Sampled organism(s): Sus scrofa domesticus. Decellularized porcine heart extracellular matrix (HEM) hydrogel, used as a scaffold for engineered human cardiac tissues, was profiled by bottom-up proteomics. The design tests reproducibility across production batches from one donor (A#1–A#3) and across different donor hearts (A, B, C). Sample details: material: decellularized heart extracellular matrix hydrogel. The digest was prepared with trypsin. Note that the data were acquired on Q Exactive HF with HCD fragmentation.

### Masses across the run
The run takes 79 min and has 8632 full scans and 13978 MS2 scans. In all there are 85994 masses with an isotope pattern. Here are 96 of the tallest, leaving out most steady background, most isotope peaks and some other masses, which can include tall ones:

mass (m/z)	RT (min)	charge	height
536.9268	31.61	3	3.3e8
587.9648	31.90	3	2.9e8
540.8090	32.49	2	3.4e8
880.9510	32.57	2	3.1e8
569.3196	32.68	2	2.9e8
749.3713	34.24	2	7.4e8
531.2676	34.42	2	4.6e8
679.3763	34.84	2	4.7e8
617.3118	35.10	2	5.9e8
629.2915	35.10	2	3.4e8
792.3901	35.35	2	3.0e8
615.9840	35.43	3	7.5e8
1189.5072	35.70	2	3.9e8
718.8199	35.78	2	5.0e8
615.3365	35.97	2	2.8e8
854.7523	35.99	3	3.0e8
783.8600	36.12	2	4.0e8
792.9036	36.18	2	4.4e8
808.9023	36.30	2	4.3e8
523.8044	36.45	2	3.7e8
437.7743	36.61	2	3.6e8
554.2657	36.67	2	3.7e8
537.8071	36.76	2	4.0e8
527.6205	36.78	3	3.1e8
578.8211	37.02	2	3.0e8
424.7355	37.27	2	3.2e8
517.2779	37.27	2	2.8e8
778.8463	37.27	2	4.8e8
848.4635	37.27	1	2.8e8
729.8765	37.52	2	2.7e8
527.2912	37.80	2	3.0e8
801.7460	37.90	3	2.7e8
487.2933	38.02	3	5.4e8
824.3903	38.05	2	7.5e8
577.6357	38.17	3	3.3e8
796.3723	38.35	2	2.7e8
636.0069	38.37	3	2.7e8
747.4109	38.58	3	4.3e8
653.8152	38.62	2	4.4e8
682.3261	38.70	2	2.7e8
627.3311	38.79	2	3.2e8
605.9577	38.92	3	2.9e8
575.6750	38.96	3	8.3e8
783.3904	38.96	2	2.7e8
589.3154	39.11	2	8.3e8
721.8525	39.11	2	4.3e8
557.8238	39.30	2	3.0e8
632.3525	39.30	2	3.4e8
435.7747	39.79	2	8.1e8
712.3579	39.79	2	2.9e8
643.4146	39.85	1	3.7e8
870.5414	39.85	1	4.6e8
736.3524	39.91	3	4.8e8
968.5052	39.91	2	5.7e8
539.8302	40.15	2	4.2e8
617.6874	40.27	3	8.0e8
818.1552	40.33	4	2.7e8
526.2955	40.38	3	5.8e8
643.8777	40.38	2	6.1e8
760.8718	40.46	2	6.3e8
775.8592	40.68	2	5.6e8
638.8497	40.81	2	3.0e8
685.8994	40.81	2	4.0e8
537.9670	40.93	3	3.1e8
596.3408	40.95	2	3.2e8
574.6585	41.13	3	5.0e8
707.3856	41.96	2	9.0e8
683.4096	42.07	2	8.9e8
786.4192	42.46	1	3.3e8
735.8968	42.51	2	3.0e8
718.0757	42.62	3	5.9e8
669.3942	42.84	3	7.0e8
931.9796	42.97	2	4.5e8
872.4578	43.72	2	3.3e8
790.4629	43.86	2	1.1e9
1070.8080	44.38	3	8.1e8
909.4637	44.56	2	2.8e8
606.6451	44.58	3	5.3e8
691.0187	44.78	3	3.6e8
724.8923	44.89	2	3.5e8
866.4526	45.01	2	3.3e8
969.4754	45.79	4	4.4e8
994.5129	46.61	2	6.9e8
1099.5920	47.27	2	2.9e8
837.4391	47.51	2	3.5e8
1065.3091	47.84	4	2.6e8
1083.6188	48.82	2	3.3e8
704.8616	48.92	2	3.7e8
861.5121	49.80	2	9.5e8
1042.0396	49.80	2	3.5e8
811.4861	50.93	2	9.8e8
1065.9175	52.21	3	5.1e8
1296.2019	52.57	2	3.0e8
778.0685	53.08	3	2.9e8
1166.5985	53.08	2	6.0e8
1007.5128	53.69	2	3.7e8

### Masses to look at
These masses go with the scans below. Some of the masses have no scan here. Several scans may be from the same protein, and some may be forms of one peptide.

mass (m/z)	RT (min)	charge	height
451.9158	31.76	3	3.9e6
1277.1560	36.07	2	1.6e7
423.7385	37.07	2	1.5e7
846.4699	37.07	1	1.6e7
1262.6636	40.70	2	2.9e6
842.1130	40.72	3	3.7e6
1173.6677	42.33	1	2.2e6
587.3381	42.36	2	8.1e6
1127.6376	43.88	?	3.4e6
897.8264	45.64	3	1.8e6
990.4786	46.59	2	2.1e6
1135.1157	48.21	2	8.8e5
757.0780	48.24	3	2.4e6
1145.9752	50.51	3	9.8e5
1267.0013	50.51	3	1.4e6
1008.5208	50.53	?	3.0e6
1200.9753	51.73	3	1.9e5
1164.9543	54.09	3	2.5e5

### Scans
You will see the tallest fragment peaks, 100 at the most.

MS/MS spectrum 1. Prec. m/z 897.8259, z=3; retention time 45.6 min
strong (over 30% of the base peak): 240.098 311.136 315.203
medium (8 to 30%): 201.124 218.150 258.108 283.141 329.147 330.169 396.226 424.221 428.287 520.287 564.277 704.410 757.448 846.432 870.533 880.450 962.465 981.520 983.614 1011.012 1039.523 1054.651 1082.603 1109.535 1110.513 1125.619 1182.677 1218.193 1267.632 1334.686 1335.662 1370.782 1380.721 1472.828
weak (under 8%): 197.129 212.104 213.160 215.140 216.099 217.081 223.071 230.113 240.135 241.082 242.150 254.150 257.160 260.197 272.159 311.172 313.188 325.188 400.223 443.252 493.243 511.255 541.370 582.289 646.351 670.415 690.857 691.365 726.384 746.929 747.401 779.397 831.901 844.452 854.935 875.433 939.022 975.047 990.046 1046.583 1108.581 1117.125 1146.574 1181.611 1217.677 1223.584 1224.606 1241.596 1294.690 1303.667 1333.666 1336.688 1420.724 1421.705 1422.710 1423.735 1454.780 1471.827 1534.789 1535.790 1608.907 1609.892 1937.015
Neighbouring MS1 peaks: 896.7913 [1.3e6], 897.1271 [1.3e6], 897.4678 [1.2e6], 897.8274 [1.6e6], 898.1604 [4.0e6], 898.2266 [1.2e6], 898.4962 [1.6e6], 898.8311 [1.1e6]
Top hit: EQALSALQLEHTSTQALLSELLPAK (confident)
From: Nuclear mitotic apparatus protein 1 (NUMA1, A0A0B8RSH5)
Annotation:
y2+	218.150
y3+	315.203
y4+	428.287
y5+	541.370
y6+	670.415
y7+	757.448
y8+	870.533
y9+	983.614
y10+	1054.651
y13+	1370.782
y14+	1471.827
y15+	1608.907
y18++	990.046
y19++	1046.583
y21++	1125.619
y23++	1217.677
b2+	258.108
b3+	329.147
b16++	854.935
y2-NH3+	201.124
y18-NH3++	981.520
y21-NH3++	1117.125
b2-H2O+	240.098
b2-NH3+	241.082
b3-H2O+	311.136
b4-H2O+	424.221
b5-H2O+	511.255
b6-H2O+	582.289
b12-H2O+	1303.667
a2+	230.113
internal SE	217.081
internal LQ	242.150
internal ALS-H2O	254.150
internal ALS	272.159
internal QAL	313.188
internal QALS	400.223
internal LLSE	443.252
y14+ iso1	1472.828

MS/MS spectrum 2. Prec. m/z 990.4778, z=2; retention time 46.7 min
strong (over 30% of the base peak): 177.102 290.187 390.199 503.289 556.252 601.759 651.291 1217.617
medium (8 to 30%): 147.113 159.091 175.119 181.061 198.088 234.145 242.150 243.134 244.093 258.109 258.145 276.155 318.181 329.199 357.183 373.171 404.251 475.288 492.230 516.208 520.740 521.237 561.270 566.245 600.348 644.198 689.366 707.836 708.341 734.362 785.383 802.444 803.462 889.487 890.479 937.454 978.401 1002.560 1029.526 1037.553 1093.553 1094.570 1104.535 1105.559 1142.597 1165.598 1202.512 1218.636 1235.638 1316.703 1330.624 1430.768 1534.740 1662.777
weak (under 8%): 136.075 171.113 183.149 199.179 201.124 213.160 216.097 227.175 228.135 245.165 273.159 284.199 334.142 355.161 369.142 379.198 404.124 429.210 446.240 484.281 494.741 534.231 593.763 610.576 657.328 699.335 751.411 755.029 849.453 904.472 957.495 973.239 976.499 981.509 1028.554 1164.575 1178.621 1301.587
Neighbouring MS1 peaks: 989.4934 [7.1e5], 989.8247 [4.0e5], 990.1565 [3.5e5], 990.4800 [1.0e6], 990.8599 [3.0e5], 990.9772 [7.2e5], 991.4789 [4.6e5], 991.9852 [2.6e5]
Top hit: (+57.02)-FLQDC(+57.02)QELSLWINEK (likely)
From: Spectrin beta chain (A0A480YNX2), if the peptide is right
Annotation:
y1+	147.113
y2+	276.155
y3+	390.199
y4+	503.289
y5+	689.366
y6+	802.444
y7+	889.487
y8+	1002.560
y12+	1534.740
y13+	1662.777
b2+	318.181
b3+	446.240
b4+	561.270
b7+	978.401
y2-H2O+	258.145
y3-NH3+	373.171
b3-NH3+	429.210
a1+	177.102
a2+	290.187
internal QDC(+57.02)	404.124
imm. W	159.091

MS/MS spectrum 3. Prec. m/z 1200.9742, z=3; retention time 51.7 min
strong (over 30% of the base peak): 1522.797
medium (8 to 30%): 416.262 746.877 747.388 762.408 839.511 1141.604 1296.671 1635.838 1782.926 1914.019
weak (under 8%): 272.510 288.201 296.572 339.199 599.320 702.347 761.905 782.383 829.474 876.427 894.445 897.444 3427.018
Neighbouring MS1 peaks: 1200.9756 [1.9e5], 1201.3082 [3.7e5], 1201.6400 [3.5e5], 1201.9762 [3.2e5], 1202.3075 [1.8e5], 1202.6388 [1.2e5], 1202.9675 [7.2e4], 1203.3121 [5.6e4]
Top hit: MSQYASLLAAQGSIAAALAFLPENTNQPNIVQLR (possible)
From: Protein transport protein Sec31A (SEC31A, A0A4X1TIM3), if the peptide is right
Annotation:
y2+	288.201
y3+	416.262
y7+	839.511
y13+	1522.797
y13++	761.905
b8+	894.445
b8-H2O+	876.427
y13++ iso1	762.408

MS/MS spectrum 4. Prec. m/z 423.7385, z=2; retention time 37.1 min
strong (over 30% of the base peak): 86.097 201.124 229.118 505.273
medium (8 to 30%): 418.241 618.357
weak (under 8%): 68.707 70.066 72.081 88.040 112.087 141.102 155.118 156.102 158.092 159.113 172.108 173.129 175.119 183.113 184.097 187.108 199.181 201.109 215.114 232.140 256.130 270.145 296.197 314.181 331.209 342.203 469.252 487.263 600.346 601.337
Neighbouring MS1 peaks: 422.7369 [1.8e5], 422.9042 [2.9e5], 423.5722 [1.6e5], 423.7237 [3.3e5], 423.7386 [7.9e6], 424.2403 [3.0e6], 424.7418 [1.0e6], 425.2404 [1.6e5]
Top hit: DLLSSVGR (confident)
From: Annexin (ANXA7, A0A8D1H0T0)
Annotation:
y1+	175.119
y2+	232.140
y3+	331.209
y4+	418.241
y5+	505.273
y6+	618.357
b2+	229.118
b3+	342.203
y1-NH3+	158.092
y2-NH3+	215.114
y3-NH3+	314.181
y4-NH3++	201.109
y5-H2O+	487.263
y6-H2O+	600.346
y6-NH3+	601.337
a1+	88.040
a2+	201.124
internal SV-CO	159.113
internal SV	187.108
imm. V	72.081
imm. L/I	86.097
imm. R-NH3	112.087

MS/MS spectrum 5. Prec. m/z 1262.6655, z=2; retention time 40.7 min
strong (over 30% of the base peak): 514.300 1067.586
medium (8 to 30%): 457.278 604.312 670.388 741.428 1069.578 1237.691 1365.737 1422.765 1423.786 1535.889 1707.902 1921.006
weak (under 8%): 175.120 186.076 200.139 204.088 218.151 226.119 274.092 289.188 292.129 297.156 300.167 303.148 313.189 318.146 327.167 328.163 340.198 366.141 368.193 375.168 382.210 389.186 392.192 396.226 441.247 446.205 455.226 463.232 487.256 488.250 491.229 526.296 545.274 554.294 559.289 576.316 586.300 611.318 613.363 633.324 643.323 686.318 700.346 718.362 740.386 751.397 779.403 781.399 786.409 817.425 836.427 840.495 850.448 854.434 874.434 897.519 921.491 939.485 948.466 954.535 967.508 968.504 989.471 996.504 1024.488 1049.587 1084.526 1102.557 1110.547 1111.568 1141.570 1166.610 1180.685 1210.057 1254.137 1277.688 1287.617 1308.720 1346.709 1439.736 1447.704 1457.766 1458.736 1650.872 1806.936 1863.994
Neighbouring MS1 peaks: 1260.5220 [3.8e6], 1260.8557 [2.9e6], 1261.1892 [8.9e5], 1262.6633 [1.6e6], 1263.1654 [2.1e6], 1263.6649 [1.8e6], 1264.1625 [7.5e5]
Top hit: YGAAGALGGVGDLGGAGIP(+15.99)GGVAGVGPAAAK (probable)
From: Elastin (A0A480N1Y7)
Annotation:
y2+	218.151
y3+	289.188
y5+	457.278
y6+	514.300
y7+	613.363
y8+	670.388
y9+	741.428
y10+	840.495
y11+	897.519
y12+	954.535
y13+	1067.586
y14+	1180.685
y15+	1237.691
y16+	1308.720
y17+	1365.737
y18+	1422.765
y20+	1650.872
y21+	1707.902
y23+	1863.994
y24+	1921.006
b3+	292.129
b6+	491.229
b7+	604.312
b9+	718.362
b10+	817.425
b11+	874.434
b12+	989.471
b13+	1102.557
b16+	1287.617
b18+	1457.766
y2-H2O+	200.139
b7-H2O+	586.300
b8-H2O+	643.323
b9-H2O+	700.346
b13-H2O+	1084.526
b14-H2O+	1141.570
b18-H2O+	1439.736
a6+	463.232
a7+	576.316
p-NH3++	1254.137
internal GPA	226.119
internal GPAA	297.156
internal AGAL	313.189
internal P(+15.99)GGV	327.167
internal P(+15.99)GGVAG	455.226

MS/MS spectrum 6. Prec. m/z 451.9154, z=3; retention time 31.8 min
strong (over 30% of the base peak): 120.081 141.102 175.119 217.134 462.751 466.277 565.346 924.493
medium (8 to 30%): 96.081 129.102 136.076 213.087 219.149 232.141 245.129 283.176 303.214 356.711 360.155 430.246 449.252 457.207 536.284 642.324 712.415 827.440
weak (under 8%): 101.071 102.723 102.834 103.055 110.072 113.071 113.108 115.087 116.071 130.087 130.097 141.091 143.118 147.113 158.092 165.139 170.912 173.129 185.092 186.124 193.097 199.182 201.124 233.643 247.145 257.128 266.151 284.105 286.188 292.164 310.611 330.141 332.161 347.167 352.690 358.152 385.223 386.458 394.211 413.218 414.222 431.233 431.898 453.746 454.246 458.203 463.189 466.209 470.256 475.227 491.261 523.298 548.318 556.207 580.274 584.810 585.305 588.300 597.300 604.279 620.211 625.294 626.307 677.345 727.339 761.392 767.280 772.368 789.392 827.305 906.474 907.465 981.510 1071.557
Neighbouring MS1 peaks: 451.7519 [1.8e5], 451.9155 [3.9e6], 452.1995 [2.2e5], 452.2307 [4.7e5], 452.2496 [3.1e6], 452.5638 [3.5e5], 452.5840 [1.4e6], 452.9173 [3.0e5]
Top hit: unidentified

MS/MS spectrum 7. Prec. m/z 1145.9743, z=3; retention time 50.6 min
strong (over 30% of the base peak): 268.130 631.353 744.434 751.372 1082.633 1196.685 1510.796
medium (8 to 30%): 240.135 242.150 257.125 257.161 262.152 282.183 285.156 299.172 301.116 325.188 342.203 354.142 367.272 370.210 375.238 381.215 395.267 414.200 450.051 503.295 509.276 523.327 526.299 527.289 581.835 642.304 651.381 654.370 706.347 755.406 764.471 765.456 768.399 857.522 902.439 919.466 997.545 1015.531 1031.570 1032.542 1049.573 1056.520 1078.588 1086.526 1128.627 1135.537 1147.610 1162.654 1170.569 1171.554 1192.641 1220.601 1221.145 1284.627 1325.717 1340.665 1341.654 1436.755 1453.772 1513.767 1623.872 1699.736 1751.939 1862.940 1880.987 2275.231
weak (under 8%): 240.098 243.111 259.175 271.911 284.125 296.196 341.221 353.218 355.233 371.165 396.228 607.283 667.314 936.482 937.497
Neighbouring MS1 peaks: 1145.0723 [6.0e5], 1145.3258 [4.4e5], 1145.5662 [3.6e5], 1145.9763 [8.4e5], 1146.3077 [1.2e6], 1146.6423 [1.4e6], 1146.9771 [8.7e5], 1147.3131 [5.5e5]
Top hit: none found

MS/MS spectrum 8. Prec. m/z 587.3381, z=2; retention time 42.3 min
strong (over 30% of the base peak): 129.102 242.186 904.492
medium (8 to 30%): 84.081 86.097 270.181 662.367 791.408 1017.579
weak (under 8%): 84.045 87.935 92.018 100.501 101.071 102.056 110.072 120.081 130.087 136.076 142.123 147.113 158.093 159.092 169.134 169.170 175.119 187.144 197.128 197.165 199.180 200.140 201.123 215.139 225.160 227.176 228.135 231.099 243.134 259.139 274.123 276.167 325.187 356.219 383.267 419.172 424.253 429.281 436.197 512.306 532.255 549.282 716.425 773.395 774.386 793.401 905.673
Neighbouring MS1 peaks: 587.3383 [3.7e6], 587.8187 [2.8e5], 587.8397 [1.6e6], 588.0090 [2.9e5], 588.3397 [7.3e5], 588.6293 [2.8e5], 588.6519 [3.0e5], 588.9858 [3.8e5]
Top hit: (+57.02)-VLIEILC(+57.02)TR (probable)
From: Annexin (ANXA7, A0A8D1H0T0)
Annotation:
y1+	175.119
y2+	276.167
y3+	436.197
y4+	549.282
y5+	662.367
y6+	791.408
y7+	904.492
y8+	1017.579
b2+	270.181
b3+	383.267
b4+	512.306
y1-NH3+	158.093
y2-NH3+	259.139
y3-NH3+	419.172
y4-NH3+	532.255
y6-H2O+	773.395
y6-NH3+	774.386
a1+	129.102
a2+	242.186
internal LI-CO	199.180
internal IE-CO	215.139
internal LI	227.176
internal IE	243.134
internal LC(+57.02)	274.123
internal LIE	356.219
imm. E-H2O	84.045
imm. L/I	86.097
imm. E	102.056

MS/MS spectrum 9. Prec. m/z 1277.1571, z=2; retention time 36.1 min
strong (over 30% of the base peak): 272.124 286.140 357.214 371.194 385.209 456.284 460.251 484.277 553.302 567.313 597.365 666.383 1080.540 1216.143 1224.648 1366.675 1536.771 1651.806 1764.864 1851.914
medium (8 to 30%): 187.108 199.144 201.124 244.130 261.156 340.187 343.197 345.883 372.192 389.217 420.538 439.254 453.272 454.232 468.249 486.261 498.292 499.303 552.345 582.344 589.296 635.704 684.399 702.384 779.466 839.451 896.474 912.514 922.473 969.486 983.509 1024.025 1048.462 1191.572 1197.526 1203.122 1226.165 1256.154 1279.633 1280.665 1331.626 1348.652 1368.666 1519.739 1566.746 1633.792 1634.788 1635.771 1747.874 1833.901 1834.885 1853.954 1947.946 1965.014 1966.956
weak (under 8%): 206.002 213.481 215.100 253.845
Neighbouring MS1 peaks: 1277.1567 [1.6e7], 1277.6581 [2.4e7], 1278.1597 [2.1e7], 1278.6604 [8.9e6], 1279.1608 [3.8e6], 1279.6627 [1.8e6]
Top hit: no reliable match

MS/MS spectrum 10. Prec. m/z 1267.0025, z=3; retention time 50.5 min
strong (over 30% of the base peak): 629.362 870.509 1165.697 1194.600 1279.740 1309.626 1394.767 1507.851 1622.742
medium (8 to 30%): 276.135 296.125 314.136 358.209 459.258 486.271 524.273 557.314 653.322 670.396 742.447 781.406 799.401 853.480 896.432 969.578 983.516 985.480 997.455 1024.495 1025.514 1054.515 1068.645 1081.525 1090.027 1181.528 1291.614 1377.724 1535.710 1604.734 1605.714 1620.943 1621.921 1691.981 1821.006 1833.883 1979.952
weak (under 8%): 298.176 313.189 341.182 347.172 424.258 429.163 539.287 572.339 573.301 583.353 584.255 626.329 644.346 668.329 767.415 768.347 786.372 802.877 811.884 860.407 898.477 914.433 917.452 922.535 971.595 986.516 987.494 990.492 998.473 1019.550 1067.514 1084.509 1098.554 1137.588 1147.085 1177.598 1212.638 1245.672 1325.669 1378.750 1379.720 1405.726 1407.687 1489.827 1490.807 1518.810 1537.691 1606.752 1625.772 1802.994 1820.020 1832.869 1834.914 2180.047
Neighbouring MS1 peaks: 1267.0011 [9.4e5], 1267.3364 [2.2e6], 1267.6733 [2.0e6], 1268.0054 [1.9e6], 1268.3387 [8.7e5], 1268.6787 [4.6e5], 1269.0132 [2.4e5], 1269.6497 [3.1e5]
Top hit: KPSPEELDQGIDPESPLFQAILDNPVVQLGLTNPK (confident)
From: Calmodulin regulated spectrin associated protein 1 (CAMSAP1, A0A8D1K8H0)
Annotation:
y3+	358.209
y4+	459.258
y5+	572.339
y6+	629.362
y7+	742.447
y8+	870.509
y9+	969.578
y10+	1068.645
y11+	1165.697
y11++	583.353
y12+	1279.740
y13+	1394.767
y14+	1507.851
y15+	1620.943
y16+	1691.981
y17+	1820.020
y23++	1245.672
b3+	313.189
b5+	539.287
b6+	668.329
b7+	781.406
b8+	896.432
b9+	1024.495
b10+	1081.525
b11+	1194.600
b12+	1309.626
b14+	1535.710
b15+	1622.742
b15++	811.884
b16++	860.407
b17+	1832.869
b18+	1979.952
b18++	990.492
b19++	1054.515
b20++	1090.027
y3-NH3+	341.182
y8-NH3+	853.480
y13-NH3+	1377.724
y14-H2O+	1489.827
y14-NH3+	1490.807
y17-NH3+	1802.994
y26-NH3++	1379.720
b12-H2O+	1291.614
b15-H2O+	1604.734
b15-NH3+	1605.714
b15-H2O++	802.877
b21-H2O++	1137.588
internal FQ	276.135
internal SPE-H2O	296.125
internal SPL	298.176
internal SPE	314.136
internal FQA	347.172
internal PVVQ	424.258
internal DPES	429.163
internal PLFQ	486.271
internal PESPL	524.273
internal PEELD	584.255
internal PLFQAI	670.396
b17+ iso1	1833.883

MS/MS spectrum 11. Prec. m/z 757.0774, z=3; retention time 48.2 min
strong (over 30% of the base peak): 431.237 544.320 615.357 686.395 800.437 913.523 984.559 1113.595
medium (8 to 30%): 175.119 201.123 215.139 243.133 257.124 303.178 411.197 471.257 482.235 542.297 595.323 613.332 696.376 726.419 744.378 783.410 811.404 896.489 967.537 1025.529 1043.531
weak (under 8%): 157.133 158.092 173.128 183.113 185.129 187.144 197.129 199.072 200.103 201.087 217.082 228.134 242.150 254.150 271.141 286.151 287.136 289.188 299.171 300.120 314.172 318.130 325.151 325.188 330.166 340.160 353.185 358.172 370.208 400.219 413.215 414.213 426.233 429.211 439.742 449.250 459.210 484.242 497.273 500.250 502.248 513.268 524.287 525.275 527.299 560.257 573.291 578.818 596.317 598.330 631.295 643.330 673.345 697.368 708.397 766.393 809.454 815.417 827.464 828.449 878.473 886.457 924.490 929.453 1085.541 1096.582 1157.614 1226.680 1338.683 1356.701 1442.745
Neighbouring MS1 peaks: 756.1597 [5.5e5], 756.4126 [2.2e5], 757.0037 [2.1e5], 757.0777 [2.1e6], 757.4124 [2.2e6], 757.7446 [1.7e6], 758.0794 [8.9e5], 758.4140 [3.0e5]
Top hit: LSAQAAALTSELEALNAALQQR (confident)
From: Nuclear mitotic apparatus protein 1 (NUMA1, A0A0B8RSH5)
Annotation:
y1+	175.119
y2+	303.178
y3+	431.237
y4+	544.320
y5+	615.357
y6+	686.395
y7+	800.437
y8+	913.523
y9+	984.559
y10+	1113.595
y11+	1226.680
y13+	1442.745
b2+	201.123
b4+	400.219
b5+	471.257
b6+	542.297
b7+	613.332
b8+	726.419
b9+	827.464
b11+	1043.531
b14+	1356.701
y1-NH3+	158.092
y2-NH3+	286.151
y3-NH3+	414.213
y4-NH3+	527.299
y5-NH3+	598.330
y7-NH3+	783.410
y9-NH3+	967.537
y10-NH3+	1096.582
b2-H2O+	183.113
b3-H2O+	254.150
b6-H2O+	524.287
b7-H2O+	595.323
b8-H2O+	708.397
b9-H2O+	809.454
b10-H2O+	896.489
b11-H2O+	1025.529
b14-H2O+	1338.683
a2+	173.128
internal AL-CO	157.133
internal AL	185.129
internal LT-CO	187.144
internal LT-H2O	197.129
internal SE-H2O	199.072
internal AQ	200.103
internal EA	201.087
internal LT	215.139
internal SE	217.082
internal LN	228.134
internal LQ	242.150
internal EL	243.133
internal QQ	257.124
internal AQA	271.141
internal SAQ	287.136
internal ALN	299.171
internal TSE-H2O	300.120
internal LEA	314.172
internal TSE	318.130
internal SEL	330.166
internal SAQA	358.172
internal LQQ	370.208
internal SELE	459.210

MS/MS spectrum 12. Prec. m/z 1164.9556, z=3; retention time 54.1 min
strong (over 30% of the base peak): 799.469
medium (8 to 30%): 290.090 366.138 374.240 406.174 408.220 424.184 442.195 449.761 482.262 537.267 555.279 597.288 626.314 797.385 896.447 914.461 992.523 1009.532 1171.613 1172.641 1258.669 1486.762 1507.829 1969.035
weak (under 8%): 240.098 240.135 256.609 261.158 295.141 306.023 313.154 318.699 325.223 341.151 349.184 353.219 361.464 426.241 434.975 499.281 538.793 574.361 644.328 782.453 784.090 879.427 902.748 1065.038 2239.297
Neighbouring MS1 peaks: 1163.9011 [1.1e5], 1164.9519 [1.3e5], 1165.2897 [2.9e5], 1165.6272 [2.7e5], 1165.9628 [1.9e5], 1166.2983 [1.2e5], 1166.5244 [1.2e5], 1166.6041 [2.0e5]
Top hit: unknown

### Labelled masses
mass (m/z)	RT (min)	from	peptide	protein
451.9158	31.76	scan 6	unknown	-
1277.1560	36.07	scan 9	unknown	-
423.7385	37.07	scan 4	DLLSSVGR	ANXA7
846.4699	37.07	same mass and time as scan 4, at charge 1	DLLSSVGR	ANXA7
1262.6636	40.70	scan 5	YGAAGALGGVGDLGGAGIP(+15.99)GGVAGVGPAAAK	Elastin (A0A480N1Y7)
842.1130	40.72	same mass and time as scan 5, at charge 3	YGAAGALGGVGDLGGAGIP(+15.99)GGVAGVGPAAAK	Elastin (A0A480N1Y7)
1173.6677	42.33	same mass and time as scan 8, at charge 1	(+57.02)-VLIEILC(+57.02)TR	ANXA7
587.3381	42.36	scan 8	(+57.02)-VLIEILC(+57.02)TR	ANXA7
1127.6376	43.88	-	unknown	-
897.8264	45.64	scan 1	EQALSALQLEHTSTQALLSELLPAK	NUMA1
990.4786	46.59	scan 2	(+57.02)-FLQDC(+57.02)QELSLWINEK (uncertain)	Spectrin beta chain (A0A480YNX2), if the peptide is right
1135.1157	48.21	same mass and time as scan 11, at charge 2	LSAQAAALTSELEALNAALQQR	NUMA1
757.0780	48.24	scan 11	LSAQAAALTSELEALNAALQQR	NUMA1
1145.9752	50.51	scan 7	unknown	-
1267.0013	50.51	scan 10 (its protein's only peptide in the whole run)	KPSPEELDQGIDPESPLFQAILDNPVVQLGLTNPK	CAMSAP1 (rests on one peptide)
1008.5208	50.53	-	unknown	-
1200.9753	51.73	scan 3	MSQYASLLAAQGSIAAALAFLPENTNQPNIVQLR (uncertain)	SEC31A, if the peptide is right
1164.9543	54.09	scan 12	unknown	-

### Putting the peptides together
- Scans 1 and 11: 2 peptides of Nuclear mitotic apparatus protein 1 (NUMA1, A0A0B8RSH5). These scans cover residues 495-516 and 1337-1361 of its 2088 residues.
- Scans 4 and 8: 2 peptides of Annexin (ANXA7, A0A8D1H0T0). These scans cover residues 357-365 and 468-475 of its 566 residues.